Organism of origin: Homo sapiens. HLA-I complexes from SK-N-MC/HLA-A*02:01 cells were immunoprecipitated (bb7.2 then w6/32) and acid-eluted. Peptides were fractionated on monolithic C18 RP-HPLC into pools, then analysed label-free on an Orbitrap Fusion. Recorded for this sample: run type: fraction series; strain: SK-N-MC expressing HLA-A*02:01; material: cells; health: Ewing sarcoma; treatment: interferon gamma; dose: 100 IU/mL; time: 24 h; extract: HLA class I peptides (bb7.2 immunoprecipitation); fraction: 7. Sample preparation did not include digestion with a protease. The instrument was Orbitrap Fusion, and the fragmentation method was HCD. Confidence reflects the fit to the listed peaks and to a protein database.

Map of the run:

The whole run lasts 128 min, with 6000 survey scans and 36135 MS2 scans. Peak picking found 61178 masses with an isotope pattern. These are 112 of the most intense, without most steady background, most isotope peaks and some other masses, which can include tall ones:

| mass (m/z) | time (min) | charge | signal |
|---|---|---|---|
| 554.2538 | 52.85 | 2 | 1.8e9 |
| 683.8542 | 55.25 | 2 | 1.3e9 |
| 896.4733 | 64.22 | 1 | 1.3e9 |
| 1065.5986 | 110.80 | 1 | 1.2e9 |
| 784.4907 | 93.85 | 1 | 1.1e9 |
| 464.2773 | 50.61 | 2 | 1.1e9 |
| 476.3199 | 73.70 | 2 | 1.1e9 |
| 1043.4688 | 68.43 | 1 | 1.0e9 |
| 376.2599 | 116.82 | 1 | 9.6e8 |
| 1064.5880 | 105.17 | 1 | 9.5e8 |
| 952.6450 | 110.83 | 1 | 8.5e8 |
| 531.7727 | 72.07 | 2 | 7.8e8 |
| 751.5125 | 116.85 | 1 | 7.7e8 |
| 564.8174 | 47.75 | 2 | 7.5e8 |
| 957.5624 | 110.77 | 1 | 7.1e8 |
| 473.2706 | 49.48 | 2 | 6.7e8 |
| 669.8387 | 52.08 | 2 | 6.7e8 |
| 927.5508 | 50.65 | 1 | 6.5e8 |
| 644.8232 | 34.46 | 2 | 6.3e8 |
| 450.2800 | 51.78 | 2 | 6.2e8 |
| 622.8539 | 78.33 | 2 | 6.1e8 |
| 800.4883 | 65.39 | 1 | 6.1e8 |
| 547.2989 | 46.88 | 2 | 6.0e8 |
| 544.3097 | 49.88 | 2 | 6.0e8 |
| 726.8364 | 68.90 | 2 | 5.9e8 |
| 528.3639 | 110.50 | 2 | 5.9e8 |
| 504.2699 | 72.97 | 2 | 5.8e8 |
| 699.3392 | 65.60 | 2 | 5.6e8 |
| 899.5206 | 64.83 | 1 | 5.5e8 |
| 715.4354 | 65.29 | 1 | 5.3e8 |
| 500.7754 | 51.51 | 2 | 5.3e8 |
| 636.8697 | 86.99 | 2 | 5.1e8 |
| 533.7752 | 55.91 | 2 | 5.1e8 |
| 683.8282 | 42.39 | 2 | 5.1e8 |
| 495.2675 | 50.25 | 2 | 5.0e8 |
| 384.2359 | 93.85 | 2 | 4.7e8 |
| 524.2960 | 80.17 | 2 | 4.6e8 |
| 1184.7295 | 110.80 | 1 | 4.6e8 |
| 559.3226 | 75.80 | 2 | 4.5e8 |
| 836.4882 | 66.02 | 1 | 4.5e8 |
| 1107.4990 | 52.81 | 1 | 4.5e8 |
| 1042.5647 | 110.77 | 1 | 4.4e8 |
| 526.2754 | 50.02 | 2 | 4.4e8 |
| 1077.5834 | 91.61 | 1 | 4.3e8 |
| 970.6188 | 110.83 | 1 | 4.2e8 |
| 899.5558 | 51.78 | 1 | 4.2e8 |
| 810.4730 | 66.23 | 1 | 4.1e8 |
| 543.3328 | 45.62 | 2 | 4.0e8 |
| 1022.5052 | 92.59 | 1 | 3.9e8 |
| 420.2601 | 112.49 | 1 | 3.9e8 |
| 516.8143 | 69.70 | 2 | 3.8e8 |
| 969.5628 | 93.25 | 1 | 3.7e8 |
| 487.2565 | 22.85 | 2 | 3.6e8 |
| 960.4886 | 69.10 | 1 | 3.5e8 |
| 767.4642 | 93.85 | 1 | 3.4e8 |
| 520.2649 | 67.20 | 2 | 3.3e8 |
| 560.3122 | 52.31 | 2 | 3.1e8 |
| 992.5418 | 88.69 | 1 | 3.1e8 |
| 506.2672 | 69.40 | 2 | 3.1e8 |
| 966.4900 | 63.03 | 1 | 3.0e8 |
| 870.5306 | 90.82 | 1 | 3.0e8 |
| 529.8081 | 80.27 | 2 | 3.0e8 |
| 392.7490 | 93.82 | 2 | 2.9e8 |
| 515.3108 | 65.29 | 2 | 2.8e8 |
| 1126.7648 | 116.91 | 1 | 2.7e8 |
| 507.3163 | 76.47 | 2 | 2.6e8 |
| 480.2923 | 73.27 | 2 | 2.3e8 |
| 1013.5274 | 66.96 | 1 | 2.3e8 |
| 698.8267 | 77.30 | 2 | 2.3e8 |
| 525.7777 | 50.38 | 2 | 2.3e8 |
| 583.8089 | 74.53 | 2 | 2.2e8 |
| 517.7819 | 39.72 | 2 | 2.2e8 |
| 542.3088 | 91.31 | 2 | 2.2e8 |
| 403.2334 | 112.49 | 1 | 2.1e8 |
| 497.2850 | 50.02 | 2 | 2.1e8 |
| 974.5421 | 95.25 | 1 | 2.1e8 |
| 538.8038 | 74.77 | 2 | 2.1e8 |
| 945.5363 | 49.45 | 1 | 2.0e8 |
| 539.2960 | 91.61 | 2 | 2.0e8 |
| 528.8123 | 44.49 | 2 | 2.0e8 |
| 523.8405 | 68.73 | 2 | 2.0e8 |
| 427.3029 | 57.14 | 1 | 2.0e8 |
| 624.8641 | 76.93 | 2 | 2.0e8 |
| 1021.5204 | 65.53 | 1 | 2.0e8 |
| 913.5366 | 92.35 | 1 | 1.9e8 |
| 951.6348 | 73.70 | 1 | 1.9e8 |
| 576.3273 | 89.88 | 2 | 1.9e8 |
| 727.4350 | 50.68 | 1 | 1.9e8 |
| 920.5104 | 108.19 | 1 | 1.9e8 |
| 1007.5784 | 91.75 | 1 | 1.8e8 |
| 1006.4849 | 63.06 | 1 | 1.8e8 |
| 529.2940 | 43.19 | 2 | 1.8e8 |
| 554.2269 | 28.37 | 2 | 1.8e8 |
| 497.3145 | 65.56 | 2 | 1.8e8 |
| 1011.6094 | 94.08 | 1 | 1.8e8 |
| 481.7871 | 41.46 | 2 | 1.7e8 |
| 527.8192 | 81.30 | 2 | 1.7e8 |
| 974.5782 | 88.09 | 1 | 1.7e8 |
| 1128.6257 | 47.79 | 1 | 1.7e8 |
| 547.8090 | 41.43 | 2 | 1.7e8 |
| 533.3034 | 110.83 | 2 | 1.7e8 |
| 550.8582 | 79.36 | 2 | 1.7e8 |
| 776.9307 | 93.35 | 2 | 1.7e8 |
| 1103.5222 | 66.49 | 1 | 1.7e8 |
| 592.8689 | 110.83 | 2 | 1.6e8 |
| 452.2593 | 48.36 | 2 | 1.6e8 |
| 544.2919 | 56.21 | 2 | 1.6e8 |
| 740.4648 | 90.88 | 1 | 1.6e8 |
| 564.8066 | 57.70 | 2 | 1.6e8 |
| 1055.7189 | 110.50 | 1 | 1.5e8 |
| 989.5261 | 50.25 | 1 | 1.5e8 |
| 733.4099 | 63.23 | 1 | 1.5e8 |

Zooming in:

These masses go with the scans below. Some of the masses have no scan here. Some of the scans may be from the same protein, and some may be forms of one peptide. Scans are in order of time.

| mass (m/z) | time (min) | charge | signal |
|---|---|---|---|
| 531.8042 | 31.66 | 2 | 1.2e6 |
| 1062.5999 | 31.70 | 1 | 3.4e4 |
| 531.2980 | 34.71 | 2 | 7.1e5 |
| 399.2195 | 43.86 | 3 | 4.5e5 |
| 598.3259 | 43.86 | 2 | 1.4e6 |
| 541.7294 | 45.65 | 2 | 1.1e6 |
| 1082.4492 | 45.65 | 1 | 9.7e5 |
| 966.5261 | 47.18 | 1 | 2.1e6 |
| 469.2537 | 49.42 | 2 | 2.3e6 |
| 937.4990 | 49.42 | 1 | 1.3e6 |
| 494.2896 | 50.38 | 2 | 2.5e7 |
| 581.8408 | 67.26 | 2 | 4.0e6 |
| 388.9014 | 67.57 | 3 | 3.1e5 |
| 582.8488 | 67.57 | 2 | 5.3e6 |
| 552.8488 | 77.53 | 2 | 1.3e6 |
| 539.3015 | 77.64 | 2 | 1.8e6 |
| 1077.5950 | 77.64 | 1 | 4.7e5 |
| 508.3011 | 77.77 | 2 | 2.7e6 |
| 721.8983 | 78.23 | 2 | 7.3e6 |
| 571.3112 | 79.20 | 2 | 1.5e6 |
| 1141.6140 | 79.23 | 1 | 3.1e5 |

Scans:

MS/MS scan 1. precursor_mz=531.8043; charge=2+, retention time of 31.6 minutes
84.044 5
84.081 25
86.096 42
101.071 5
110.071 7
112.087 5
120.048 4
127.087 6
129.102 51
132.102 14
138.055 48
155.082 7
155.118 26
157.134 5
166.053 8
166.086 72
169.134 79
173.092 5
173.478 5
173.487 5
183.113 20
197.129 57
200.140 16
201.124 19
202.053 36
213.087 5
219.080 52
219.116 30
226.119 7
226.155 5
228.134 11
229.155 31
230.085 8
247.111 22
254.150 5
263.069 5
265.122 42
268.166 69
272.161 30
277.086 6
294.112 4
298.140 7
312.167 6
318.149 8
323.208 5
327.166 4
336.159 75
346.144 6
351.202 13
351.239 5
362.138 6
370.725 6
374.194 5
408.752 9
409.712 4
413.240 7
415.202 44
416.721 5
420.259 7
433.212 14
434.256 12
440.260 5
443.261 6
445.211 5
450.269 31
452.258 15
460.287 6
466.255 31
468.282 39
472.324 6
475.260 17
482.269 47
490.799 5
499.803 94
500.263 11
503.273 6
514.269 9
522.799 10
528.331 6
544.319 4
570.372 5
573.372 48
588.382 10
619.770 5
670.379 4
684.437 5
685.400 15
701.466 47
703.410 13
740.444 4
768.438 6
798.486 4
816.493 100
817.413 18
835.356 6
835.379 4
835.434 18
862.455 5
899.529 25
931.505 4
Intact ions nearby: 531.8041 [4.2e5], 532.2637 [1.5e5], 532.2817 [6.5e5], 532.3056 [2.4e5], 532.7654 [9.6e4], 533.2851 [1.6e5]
Rank 1: VM(ox)DKTRALI 99%
Peak annotations:
imm K-NH3 84.081
imm L/I 86.096
imm R-NH3 112.087
y(1) 132.102
b(2)-CH4SO 183.113
a(2) 219.116
b(2) 247.111
b(3)-CH4SO 298.140
y(6)++ 351.239
b(3) 362.138
b(6)++ 374.194
y(7)++ 408.752
b(7)++ 409.712
y(8)-CH4SO++ 450.269
b(8)++ 466.255
y(4) 472.324
y(8)++ 482.269
prec-CH4SO++ 499.803
prec-H2O++ 522.799
y(5) 573.372
y(6)-NH3 684.437
y(6) 701.466
y(7)-H2O 798.486
y(7) 816.493
y(8)-CH4SO 899.529
b(8) 931.505

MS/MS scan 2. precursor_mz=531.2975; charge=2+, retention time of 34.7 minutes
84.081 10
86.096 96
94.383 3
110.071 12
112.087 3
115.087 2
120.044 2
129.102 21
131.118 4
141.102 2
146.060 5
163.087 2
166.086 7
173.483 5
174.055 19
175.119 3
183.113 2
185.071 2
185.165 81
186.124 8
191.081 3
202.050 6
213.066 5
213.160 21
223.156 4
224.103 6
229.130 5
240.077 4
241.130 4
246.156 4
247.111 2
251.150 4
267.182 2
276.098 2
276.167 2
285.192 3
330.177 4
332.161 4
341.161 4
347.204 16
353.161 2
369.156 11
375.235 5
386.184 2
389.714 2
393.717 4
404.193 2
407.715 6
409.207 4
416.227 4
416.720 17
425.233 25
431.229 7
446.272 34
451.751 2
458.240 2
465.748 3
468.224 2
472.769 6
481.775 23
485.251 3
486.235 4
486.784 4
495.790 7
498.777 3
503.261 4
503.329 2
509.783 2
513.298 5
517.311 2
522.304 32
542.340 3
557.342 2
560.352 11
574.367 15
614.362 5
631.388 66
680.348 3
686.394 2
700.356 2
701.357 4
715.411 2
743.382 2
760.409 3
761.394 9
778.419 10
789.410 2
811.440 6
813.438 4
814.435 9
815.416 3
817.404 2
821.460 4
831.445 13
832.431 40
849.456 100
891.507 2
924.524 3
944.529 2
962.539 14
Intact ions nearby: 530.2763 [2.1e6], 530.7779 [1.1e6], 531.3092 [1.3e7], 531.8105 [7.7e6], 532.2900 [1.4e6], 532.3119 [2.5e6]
Rank 1: no confident match

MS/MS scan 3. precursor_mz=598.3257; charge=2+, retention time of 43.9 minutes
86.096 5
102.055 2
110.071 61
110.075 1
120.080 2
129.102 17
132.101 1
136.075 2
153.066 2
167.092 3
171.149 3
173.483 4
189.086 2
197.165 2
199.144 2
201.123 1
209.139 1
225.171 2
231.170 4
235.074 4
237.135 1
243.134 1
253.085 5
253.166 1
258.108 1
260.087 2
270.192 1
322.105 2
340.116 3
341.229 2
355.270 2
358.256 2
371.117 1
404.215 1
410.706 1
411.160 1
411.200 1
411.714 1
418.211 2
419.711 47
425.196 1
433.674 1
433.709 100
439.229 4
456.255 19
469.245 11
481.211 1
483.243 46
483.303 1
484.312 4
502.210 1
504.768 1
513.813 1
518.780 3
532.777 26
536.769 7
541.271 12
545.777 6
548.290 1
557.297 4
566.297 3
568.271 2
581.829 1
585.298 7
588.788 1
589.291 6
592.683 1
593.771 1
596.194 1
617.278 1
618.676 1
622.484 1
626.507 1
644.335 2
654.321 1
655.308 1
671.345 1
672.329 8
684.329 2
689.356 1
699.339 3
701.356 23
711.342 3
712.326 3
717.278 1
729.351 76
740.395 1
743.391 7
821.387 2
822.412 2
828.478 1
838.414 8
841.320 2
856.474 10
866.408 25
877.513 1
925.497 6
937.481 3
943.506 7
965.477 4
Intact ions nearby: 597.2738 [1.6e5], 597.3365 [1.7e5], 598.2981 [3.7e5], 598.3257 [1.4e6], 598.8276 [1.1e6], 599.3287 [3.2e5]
Rank 1: RLADESGHVVL 99%
Peak annotations:
imm L/I 86.096
imm E 102.055
imm H 110.071
y(1) 132.101
int VV-CO 171.149
int VV 199.144
int HV-CO 209.139
y(2) 231.170
int HV 237.135
b(2)-NH3 253.166
b(2) 270.192
b(3) 341.229
int ESGH 411.160
b(8)-NH3++ 425.196
b(8)++ 433.709
b(4)-NH3 439.229
b(4) 456.255
b(9)++ 483.243
b(10)++ 532.777
b(5)-NH3 568.271
b(5) 585.298
a(6) 644.335
b(6)-H2O 654.321
b(6)-NH3 655.308
b(6) 672.329
a(7) 701.356
b(7)-H2O 711.342
b(7)-NH3 712.326
b(7) 729.351
y(7) 740.395
a(8) 838.414
b(8) 866.408
a(9) 937.481
b(9) 965.477
Apparently also in the isolation window: KLLESGDLSM(ox)S [z=2] - y(2) 253.085, y(3) 340.116, b(3) 355.270, b(4) 484.312, b(7) 743.391, y(8) 841.320, b(8) 856.474, b(9) 943.506

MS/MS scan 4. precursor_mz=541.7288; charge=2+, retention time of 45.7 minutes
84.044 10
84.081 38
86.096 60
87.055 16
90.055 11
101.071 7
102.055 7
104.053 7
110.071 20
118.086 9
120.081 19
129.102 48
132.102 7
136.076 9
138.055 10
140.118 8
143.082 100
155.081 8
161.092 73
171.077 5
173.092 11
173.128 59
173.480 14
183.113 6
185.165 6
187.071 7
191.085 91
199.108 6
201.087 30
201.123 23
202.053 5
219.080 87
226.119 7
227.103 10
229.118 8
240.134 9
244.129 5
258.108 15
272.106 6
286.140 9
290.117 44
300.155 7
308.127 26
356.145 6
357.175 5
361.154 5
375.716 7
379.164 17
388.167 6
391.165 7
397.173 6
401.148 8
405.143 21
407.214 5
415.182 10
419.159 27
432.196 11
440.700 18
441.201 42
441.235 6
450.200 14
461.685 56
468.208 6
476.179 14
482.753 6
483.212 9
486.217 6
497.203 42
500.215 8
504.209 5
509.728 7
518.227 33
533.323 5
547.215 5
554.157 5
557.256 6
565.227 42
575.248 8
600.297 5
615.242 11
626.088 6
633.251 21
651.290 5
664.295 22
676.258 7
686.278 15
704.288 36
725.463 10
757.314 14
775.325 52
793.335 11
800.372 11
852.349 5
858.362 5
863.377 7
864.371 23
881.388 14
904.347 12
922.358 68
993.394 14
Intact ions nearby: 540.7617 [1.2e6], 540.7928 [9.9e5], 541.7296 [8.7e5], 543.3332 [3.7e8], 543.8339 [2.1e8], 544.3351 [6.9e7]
Rank 1: SMAEVDAAM(ox)AA 99%
Peak annotations:
imm E-H2O 84.044
y(1) 90.055
imm E 102.055
imm M 104.053
y(2)-H2O 143.082
y(2) 161.092
int AE-CO 173.092
int DA 187.071
a(2) 191.085
int AE 201.087
int EV-CO 201.123
b(2) 219.080
int EV 229.118
y(3)-CH4SO 244.129
int DAA 258.108
b(3)-H2O 272.106
int VDA 286.140
b(3) 290.117
int AEV 300.155
y(3) 308.127
int VDAA 357.175
y(4)-H2O 361.154
y(4) 379.164
a(4) 391.165
b(4)-H2O 401.148
int DAAM(ox) 405.143
int AEVD 415.182
b(4) 419.159
y(5) 450.200
b(5)-H2O 500.215
prec-CH4SO++ 509.728
b(5) 518.227
y(6)-H2O 547.215
y(6) 565.227
y(7)-CH4SO 600.297
b(6)-H2O 615.242
b(6) 633.251
y(7) 664.295
b(7)-H2O 686.278
b(7) 704.288
b(8)-H2O 757.314
b(8) 775.325
y(8) 793.335
y(9)-CH4SO 800.372
b(9)-CH4SO 858.362
y(9) 864.371
b(9)-H2O 904.347
b(9) 922.358
b(10) 993.394

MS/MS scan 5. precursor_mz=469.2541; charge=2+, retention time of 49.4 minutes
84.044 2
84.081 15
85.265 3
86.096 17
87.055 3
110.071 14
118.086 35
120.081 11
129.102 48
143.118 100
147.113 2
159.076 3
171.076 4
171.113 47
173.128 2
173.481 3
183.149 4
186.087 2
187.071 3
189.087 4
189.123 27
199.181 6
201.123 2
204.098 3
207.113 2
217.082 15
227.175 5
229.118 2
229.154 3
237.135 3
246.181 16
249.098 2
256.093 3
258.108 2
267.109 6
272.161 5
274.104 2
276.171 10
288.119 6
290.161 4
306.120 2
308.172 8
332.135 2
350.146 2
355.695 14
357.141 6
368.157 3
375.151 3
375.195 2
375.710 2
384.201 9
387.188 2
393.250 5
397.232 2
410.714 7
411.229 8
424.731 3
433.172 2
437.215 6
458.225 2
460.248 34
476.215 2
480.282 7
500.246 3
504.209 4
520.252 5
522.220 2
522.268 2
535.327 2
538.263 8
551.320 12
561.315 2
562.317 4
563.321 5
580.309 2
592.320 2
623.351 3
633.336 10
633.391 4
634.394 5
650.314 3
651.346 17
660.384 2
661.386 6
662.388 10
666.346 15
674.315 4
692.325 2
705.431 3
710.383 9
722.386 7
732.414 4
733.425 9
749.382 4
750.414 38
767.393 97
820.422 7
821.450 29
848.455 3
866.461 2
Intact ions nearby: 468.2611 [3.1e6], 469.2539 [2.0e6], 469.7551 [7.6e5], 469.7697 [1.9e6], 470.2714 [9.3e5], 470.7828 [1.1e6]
Rank 1: AVTDASFKV 99%
Peak annotations:
imm K-NH3 84.081
y(1) 118.086
imm F 120.081
a(2) 143.118
int AS 159.076
b(2) 171.113
int VT-CO 173.128
int DA 187.071
int TD-CO 189.087
int VT 201.123
int TD 217.082
y(2)-NH3 229.154
y(2) 246.181
int DAS-H2O 256.093
b(3) 272.161
int DAS 274.104
int FK 276.171
int TDA 288.119
int TDAS 375.151
y(7)-H2O++ 375.195
y(7)++ 384.201
b(4) 387.188
y(3) 393.250
b(8)++ 410.714
y(8)-H2O++ 424.731
b(5) 458.225
prec-H2O++ 460.248
y(4) 480.282
y(5) 551.320
y(6) 666.346
b(7)-H2O 674.315
b(7) 692.325
y(7)-H2O 749.382
y(7) 767.393
b(8) 820.422
y(8)-H2O 848.455
y(8) 866.461

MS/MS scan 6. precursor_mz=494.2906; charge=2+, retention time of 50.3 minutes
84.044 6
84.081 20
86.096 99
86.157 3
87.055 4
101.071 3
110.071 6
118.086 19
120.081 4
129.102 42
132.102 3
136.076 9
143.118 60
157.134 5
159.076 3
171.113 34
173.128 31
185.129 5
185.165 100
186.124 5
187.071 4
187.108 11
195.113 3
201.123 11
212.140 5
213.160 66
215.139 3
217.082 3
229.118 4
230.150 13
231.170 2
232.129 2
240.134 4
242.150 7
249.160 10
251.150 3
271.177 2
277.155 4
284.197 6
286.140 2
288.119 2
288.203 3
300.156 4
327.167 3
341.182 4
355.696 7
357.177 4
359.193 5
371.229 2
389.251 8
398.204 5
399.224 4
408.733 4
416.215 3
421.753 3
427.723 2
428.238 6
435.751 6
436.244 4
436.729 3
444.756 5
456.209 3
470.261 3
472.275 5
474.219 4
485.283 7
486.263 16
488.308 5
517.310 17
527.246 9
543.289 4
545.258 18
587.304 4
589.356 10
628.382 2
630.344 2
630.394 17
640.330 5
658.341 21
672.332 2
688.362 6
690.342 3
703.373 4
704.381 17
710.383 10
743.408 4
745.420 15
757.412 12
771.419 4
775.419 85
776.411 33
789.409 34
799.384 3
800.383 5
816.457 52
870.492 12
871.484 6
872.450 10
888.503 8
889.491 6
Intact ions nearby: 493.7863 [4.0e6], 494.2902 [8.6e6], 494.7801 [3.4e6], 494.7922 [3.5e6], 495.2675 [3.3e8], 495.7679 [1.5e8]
Rank 1: VLADTKELV 99%
Peak annotations:
imm E-H2O 84.044
imm K-NH3 84.081
imm L/I 86.096
y(1) 118.086
a(2) 185.165
b(2) 213.160
y(2) 231.170
b(3) 284.197
int ADT 288.119
int LAD 300.156
a(4) 371.229
b(4) 399.224
int ADTK 416.215
b(8)++ 435.751
y(8)-NH3++ 436.244
y(8)++ 444.756
int TKEL 472.275
int DTKE 474.219
prec-H2O++ 485.283
y(4) 488.308
y(5) 589.356
y(6) 704.381
b(7) 757.412
y(7) 775.419
b(8) 870.492
y(8)-NH3 871.484
y(8) 888.503
Apparently also in the isolation window: SLTGRLDEV [z=2] - b(2) 201.123, b(4) 359.193, b(6) 628.382, y(6) 688.362, b(7) 743.408, y(7) 789.409, b(8) 872.450

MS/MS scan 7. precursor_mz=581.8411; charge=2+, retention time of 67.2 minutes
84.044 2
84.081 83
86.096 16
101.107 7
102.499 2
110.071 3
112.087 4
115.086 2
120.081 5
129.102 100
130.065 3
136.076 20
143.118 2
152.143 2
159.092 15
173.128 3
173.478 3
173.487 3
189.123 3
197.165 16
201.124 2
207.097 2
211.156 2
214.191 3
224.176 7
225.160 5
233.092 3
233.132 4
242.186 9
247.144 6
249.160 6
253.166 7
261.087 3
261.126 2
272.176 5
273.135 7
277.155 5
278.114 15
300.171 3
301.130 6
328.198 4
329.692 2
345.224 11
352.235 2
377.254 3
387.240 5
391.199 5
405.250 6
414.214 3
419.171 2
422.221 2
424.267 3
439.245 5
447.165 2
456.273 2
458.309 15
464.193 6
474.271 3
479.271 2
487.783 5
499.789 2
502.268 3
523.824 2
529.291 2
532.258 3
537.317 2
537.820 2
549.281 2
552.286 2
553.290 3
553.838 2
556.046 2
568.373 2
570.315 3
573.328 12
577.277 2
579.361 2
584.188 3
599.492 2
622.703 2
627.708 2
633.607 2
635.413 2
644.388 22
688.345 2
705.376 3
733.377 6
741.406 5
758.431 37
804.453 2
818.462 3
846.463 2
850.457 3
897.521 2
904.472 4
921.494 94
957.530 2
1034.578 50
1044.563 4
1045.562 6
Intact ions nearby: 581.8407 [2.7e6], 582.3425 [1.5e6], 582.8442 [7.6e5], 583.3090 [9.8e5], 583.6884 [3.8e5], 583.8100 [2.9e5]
Rank 1: KLYNWLRVA 99%
Peak annotations:
imm K-NH3 84.081
imm L/I 86.096
a(1) 101.107
imm R-NH3 112.087
imm Y 136.076
imm W 159.092
y(2) 189.123
a(2) 214.191
b(2)-H2O 224.176
b(2)-NH3 225.160
b(2) 242.186
int LY-CO 249.160
int WL-CO 272.176
int NW-CO 273.135
int LY 277.155
int YN 278.114
int WL 300.171
int NW 301.130
y(3)-NH3 328.198
y(3) 345.224
a(3) 377.254
b(3)-H2O 387.240
int LYN 391.199
b(3) 405.250
int NWL 414.214
int WLR 456.273
y(4) 458.309
int YNW 464.193
b(7)-NH3++ 479.271
b(7)++ 487.783
b(4)-NH3 502.268
b(8)++ 537.317
b(8)++ isotope 537.820
int NWLR 570.315
prec-NH3++ 573.328
int LYNW 577.277
y(5) 644.388
b(5)-NH3 688.345
b(5) 705.376
y(6)-NH3 741.406
y(6) 758.431
b(6) 818.462
y(7)-NH3 904.472
y(7) 921.494
b(7)-NH3 957.530
y(8) 1034.578

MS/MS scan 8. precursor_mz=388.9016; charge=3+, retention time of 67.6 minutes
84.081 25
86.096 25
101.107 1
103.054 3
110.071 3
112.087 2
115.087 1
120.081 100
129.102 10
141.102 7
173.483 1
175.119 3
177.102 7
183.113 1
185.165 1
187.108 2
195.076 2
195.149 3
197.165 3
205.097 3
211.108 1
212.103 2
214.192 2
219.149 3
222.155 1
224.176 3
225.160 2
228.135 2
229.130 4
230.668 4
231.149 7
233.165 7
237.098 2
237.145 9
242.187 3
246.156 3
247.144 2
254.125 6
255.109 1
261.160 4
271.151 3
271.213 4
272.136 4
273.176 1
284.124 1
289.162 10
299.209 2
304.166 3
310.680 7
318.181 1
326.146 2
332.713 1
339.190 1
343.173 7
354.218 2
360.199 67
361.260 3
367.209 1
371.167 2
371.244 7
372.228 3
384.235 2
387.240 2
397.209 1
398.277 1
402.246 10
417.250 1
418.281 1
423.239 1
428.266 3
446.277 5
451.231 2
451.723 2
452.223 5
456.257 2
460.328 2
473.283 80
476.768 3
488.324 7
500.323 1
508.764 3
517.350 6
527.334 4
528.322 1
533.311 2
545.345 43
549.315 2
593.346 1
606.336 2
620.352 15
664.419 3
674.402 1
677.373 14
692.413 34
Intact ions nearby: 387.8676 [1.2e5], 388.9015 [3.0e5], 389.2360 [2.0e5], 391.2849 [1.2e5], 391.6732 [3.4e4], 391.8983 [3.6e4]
Rank 1: KLFVGFLNRA 99%
Peak annotations:
imm K-NH3 84.081
imm L/I 86.096
a(1) 101.107
imm R-NH3 112.087
imm F 120.081
int GF-CO 177.102
int GF 205.097
a(2) 214.192
int FV-CO 219.149
b(2)-H2O 224.176
b(2)-NH3 225.160
int LN 228.135
y(2)-NH3 229.130
int LF-CO 233.165
y(4)++ 237.145
b(2) 242.187
y(2) 246.156
int FV 247.144
int LF 261.160
int NR 271.151
b(5)++ 273.176
int FVG 304.166
y(5)++ 310.680
int GFL 318.181
y(6)++ 339.190
y(3)-NH3 343.173
y(3) 360.199
a(3) 361.260
b(3)-H2O 371.244
b(3)-NH3 372.228
int LNR 384.235
int LFVG 417.250
int FVGF 451.231
y(4)-NH3 456.257
a(4) 460.328
y(4) 473.283
b(4) 488.324
a(5) 517.350
b(5)-H2O 527.334
b(5)-NH3 528.322
b(5) 545.345
y(5) 620.352
a(6) 664.419
b(6)-H2O 674.402
y(6) 677.373
b(6) 692.413

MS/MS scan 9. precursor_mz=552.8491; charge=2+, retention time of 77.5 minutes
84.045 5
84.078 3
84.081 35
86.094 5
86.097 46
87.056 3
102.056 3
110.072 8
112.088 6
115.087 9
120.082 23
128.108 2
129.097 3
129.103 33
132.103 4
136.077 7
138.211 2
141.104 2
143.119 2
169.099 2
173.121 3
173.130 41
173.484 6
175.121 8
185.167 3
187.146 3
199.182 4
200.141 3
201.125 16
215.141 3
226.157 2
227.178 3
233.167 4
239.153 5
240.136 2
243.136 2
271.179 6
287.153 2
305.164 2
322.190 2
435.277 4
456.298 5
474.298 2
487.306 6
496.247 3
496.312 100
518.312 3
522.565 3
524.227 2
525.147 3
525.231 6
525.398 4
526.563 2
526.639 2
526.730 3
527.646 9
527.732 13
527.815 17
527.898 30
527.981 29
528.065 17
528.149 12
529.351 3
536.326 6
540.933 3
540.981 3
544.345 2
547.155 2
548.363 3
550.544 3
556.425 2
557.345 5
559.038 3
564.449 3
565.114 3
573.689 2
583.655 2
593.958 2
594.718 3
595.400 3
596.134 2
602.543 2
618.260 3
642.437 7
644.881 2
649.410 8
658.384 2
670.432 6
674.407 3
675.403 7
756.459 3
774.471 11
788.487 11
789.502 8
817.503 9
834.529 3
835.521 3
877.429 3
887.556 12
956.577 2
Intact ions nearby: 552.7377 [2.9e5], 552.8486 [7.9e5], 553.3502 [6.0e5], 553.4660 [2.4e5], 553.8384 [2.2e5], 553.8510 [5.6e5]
Rank 1: SLVRTLFRL 95%
Peak annotations:
imm L/I 86.097
imm R-NH3 112.088
imm F 120.082
y(1) 132.103
a(2) 173.130
b(2) 201.125
y(2)-NH3 271.179
y(3) 435.277
b(4) 456.298
b(8)++ 487.306
int RTLF 518.312
a(5) 529.351
prec-NH3++ 544.345
y(4) 548.363
b(5) 557.345
a(6) 642.437
y(5) 649.410
b(6) 670.432
y(6)-NH3 788.487
a(7) 789.502
b(7) 817.503
y(7)-NH3 887.556
b(8)-NH3 956.577

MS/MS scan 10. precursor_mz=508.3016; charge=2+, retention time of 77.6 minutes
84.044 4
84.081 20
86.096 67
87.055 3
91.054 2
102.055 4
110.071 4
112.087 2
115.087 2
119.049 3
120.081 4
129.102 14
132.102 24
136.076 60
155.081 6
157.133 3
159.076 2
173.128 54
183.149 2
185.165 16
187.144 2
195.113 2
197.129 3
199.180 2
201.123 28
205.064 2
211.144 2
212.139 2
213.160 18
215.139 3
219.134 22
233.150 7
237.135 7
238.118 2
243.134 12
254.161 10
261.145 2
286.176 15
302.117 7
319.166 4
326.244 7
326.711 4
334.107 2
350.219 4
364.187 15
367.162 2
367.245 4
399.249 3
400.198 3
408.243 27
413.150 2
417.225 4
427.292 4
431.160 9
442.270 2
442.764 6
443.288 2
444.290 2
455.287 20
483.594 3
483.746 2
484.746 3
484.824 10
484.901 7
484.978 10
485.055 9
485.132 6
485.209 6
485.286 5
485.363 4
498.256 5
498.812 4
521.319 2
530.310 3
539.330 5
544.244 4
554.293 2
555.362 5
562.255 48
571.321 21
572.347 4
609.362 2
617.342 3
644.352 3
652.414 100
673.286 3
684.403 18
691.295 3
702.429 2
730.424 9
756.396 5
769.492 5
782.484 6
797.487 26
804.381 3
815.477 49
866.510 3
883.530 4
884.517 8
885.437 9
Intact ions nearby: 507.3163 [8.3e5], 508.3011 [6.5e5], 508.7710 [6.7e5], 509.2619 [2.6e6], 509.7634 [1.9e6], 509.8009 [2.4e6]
Rank 1: SLYPRIPGL 98%
Peak annotations:
imm L/I 86.096
imm R-NH3 112.087
y(1) 132.102
imm Y 136.076
int PG 155.081
a(2) 173.128
int IP-CO 183.149
b(2) 201.123
int IP 211.144
int PR 254.161
y(3) 286.176
y(6)++ 326.711
b(3) 364.187
int PRI 367.245
y(7)++ 408.243
int YPR 417.225
int PRIPG 521.319
int LYPR 530.310
y(5) 555.362
b(5) 617.342
y(6) 652.414
a(6) 702.429
b(6) 730.424
y(7) 815.477
Apparently also in the isolation window: VLLEPGM(ox)EL [z=2] - b(2) 213.160, y(2) 261.145, b(3) 326.244, b(4) 455.287, y(5) 562.255, b(6) 609.362, y(6) 691.295, b(7) 756.396, y(7) 804.381, b(8) 885.437

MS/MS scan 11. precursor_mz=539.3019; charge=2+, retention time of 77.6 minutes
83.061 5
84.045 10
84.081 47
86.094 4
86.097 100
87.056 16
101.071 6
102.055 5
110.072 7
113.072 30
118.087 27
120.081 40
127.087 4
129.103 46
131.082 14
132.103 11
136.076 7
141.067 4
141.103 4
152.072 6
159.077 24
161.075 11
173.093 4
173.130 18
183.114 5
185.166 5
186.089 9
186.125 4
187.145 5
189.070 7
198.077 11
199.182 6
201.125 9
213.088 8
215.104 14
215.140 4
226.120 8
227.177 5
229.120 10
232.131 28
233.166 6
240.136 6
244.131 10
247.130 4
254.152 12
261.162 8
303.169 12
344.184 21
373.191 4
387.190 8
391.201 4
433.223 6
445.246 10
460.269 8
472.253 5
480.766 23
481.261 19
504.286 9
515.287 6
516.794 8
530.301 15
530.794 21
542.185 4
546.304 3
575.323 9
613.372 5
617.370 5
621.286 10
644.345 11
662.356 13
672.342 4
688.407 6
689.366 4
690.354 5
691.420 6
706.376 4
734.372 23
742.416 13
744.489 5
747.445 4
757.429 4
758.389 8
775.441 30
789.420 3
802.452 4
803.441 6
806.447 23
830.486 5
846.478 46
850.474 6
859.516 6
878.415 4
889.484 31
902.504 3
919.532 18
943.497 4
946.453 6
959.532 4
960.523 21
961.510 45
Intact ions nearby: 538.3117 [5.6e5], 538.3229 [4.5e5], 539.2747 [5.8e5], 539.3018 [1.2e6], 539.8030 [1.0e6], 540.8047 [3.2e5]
Rank 1: ASLDKFLANV 99%
Peak annotations:
imm K-NH3 84.081
imm L/I 86.097
imm N 87.056
y(1) 118.087
imm F 120.081
a(2) 131.082
b(2)-H2O 141.067
b(2) 159.077
int SL-CO 173.130
int SL-H2O 183.114
int AN 186.089
int SL 201.125
y(2)-NH3 215.104
int LD 229.120
y(2) 232.131
int FL-CO 233.166
int DK 244.131
b(3)-H2O 254.152
int FL 261.162
y(3) 303.169
b(4) 387.190
int DKF 391.201
y(8)++ 460.269
b(9)-NH3++ 472.253
b(9)++ 480.766
int LDKF 504.286
b(5) 515.287
prec-H2O++ 530.301
prec-NH3++ 530.794
b(6)-H2O 644.345
b(6) 662.356
y(6) 691.420
a(7) 747.445
b(7)-H2O 757.429
b(7) 775.441
y(7)-NH3 789.420
y(7) 806.447
b(8) 846.478
y(8)-NH3 902.504
y(8) 919.532
b(9)-NH3 943.497
b(9) 960.523

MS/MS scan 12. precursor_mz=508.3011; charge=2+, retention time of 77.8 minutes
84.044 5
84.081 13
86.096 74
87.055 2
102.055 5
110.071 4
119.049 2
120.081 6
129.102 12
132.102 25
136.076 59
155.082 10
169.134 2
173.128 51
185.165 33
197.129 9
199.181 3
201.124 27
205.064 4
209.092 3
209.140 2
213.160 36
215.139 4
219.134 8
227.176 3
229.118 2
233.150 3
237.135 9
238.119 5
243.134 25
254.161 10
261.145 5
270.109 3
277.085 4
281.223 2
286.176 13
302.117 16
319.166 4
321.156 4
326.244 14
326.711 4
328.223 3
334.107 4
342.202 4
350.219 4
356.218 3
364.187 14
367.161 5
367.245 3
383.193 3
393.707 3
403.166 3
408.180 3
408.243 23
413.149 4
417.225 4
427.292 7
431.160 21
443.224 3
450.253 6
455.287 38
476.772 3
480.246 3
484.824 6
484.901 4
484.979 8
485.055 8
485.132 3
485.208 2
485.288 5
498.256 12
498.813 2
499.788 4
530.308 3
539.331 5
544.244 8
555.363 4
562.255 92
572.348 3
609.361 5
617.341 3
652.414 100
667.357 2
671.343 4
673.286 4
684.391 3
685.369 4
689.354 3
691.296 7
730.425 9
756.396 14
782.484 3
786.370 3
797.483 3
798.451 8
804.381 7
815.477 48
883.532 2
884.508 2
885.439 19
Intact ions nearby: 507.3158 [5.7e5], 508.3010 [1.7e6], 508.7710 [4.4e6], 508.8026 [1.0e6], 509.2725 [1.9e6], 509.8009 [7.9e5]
Same precursor as scan 10 and at about the same time. Recurring here: that scan's b(6), y(1), y(3), y(5), y(6), y(6)++, y(7) and y(7)++.
Rank 1: SLYPRIPGL 99%
Peak annotations:
imm L/I 86.096
y(1) 132.102
imm Y 136.076
int PG 155.082
a(2) 173.128
b(2) 201.124
int PR 254.161
y(3) 286.176
y(6)++ 326.711
b(3) 364.187
int PRI 367.245
y(7)++ 408.243
int YPR 417.225
prec-NH3++ 499.788
int LYPR 530.308
y(5) 555.363
b(5) 617.341
y(6) 652.414
b(6) 730.425
y(7)-NH3 798.451
y(7) 815.477
b(8) 884.508
Apparently also in the isolation window: VLLEPGM(ox)EL [z=2] - b(2) 213.160, y(2) 261.145, b(3) 326.244, y(3) 408.180, b(4) 455.287, y(5) 562.255, b(6) 609.361, y(6) 691.296, b(7) 756.396, y(7) 804.381, b(8) 885.439

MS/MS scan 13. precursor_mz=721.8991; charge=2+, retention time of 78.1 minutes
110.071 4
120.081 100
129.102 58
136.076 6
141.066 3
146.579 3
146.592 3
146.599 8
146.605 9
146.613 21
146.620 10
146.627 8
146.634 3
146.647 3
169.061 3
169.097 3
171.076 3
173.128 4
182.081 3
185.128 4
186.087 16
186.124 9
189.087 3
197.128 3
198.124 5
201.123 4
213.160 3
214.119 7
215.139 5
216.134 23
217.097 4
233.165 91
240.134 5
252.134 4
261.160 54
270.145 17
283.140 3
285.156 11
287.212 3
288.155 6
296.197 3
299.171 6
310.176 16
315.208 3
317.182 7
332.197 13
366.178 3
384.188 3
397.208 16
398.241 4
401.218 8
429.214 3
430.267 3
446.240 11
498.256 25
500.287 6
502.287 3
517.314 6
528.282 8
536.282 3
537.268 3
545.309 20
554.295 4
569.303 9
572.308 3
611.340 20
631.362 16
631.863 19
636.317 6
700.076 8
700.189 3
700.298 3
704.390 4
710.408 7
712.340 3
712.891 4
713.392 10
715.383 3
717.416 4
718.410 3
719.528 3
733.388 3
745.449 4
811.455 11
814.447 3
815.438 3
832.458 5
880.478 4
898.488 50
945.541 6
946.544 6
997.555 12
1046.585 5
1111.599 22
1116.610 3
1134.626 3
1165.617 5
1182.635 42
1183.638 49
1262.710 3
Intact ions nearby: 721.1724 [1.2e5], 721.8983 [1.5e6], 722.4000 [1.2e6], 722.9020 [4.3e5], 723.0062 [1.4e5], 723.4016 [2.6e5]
Rank 1: FLANVSTVLTSKY 99%
Peak annotations:
imm F 120.081
imm Y 136.076
int ST-H2O 171.076
int TV-CO 173.128
y(1) 182.081
int LA 185.128
int AN 186.087
int NV-CO 186.124
int ST 189.087
int LT-H2O 197.128
int SK-H2O 198.124
int TV 201.123
int VL 213.160
int NV 214.119
int LT 215.139
int SK 216.134
a(2) 233.165
b(2) 261.160
int VST-H2O 270.145
int ANV 285.156
int VST 288.155
int LAN 299.171
y(2) 310.176
int TSK 317.182
b(3) 332.197
y(3) 397.208
int LANV 398.241
b(4)-NH3 429.214
int LTSK 430.267
b(4) 446.240
y(4) 498.256
a(5) 517.314
b(5)-NH3 528.282
b(5) 545.309
y(5) 611.340
b(12)++ 631.362
b(12)++ isotope 631.863
y(6) 710.408
prec-H2O++ 712.891
b(7)-H2O 715.383
b(7) 733.388
y(7) 811.455
b(8)-H2O 814.447
b(8)-NH3 815.438
b(8) 832.458
y(8)-H2O 880.478
y(8) 898.488
b(9) 945.541
b(9) isotope 946.544
y(9) 997.555
b(10) 1046.585
y(10) 1111.599
y(11)-NH3 1165.617
y(11) 1182.635
y(11) isotope 1183.638

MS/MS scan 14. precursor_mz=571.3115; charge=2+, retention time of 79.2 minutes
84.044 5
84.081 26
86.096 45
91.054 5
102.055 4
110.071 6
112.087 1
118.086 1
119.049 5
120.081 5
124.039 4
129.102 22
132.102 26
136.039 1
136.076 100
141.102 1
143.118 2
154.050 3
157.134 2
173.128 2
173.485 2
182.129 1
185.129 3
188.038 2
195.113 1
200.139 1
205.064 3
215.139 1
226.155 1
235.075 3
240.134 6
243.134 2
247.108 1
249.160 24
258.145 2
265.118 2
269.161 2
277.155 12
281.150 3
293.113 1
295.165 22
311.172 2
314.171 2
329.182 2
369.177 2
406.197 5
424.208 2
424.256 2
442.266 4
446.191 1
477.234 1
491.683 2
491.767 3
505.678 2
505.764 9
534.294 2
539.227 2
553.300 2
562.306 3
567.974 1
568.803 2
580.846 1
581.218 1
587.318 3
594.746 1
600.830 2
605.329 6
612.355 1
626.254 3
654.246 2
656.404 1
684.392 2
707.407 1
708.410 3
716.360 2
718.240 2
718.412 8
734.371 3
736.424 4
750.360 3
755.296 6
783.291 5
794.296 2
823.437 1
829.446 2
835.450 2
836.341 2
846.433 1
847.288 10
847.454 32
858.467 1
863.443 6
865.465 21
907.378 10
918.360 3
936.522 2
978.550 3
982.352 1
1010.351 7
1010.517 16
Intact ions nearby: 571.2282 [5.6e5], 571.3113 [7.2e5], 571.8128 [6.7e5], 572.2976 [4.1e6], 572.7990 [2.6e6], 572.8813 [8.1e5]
Rank 1: YLEKALEYL 99%
Peak annotations:
imm E-H2O 84.044
imm K-NH3 84.081
imm L/I 86.096
imm E 102.055
y(1) 132.102
imm Y 136.076
int AL-CO 157.134
int AL 185.129
int KA 200.139
int LE-CO 215.139
int EK-H2O 240.134
int LE 243.134
a(2) 249.160
int EK 258.145
int EY-CO 265.118
b(2) 277.155
int EY 293.113
y(2) 295.165
int EKA-H2O 311.172
int ALE 314.171
int EKA 329.182
b(3) 406.197
y(3) 424.208
int LEKA 442.266
int ALEY 477.234
b(8)++ 505.764
b(4) 534.294
prec-H2O++ 562.306
b(5)-H2O 587.318
b(5) 605.329
b(6) 718.412
y(6) 736.424
b(7)-H2O 829.446
b(7) 847.454
y(7) 865.465
y(8) 978.550
b(8) 1010.517

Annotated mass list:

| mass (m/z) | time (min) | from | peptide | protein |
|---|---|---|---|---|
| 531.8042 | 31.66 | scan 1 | VM(ox)DKTRALI | CARD16 (or a close relative) |
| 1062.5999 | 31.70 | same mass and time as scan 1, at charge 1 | VM(ox)DKTRALI | CARD16 (or a close relative) |
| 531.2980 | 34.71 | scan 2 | unlabelled | - |
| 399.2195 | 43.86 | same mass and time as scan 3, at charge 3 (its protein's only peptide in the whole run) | RLADESGHVVL | EPOR (rests on one peptide) |
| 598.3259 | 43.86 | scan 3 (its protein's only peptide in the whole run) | RLADESGHVVL | EPOR (rests on one peptide) |
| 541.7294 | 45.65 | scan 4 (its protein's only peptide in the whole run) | SMAEVDAAM(ox)AA | HNRNPA2B1 (rests on one peptide) |
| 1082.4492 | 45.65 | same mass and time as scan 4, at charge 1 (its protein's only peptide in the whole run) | SMAEVDAAM(ox)AA | HNRNPA2B1 (rests on one peptide) |
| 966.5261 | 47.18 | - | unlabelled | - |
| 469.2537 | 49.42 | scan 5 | AVTDASFKV | SMPD4 |
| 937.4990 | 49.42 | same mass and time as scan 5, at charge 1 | AVTDASFKV | SMPD4 |
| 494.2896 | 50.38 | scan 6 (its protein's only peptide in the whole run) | VLADTKELV | PLIN3 (rests on one peptide) |
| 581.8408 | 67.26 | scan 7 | KLYNWLRVA | SUPT6H |
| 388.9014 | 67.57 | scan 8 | KLFVGFLNRA | SMPD4 |
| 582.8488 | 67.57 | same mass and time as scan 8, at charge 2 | KLFVGFLNRA | SMPD4 |
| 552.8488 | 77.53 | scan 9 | SLVRTLFRL | SMPD4 |
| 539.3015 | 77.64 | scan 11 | ASLDKFLANV | HBA of Bos taurus (or a close relative), a contaminant |
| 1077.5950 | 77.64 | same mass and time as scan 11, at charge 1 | ASLDKFLANV | HBA of Bos taurus (or a close relative), a contaminant |
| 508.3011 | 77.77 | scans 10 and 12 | SLYPRIPGL | CARD16 |
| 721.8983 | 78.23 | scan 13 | FLANVSTVLTSKY | HBA of Bos taurus (or a close relative), a contaminant |
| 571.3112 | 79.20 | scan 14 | YLEKALEYL | SMPD4 |
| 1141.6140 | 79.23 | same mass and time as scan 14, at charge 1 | YLEKALEYL | SMPD4 |

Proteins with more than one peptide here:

- Scans 1, 10 and 12: 2 peptides of Caspase recruitment domain-containing protein 16 (CARD16, Q5EG05). These scans cover residues 50-58 and 177-185 of its 197 residues. 1 of the peptides could also come from a close relative.
- Scans 5, 8, 9 and 14: 4 peptides of Sphingomyelin phosphodiesterase 4 (SMPD4, Q9NXE4). These scans cover residues 482-491, 559-567, 657-665 and 742-750 of its 866 residues.
- Scans 11 and 13: 2 peptides of Hemoglobin subunit alpha (HBA, P01966, Bos taurus), a common contaminant. These scans cover residues 124-141 of its 142 residues.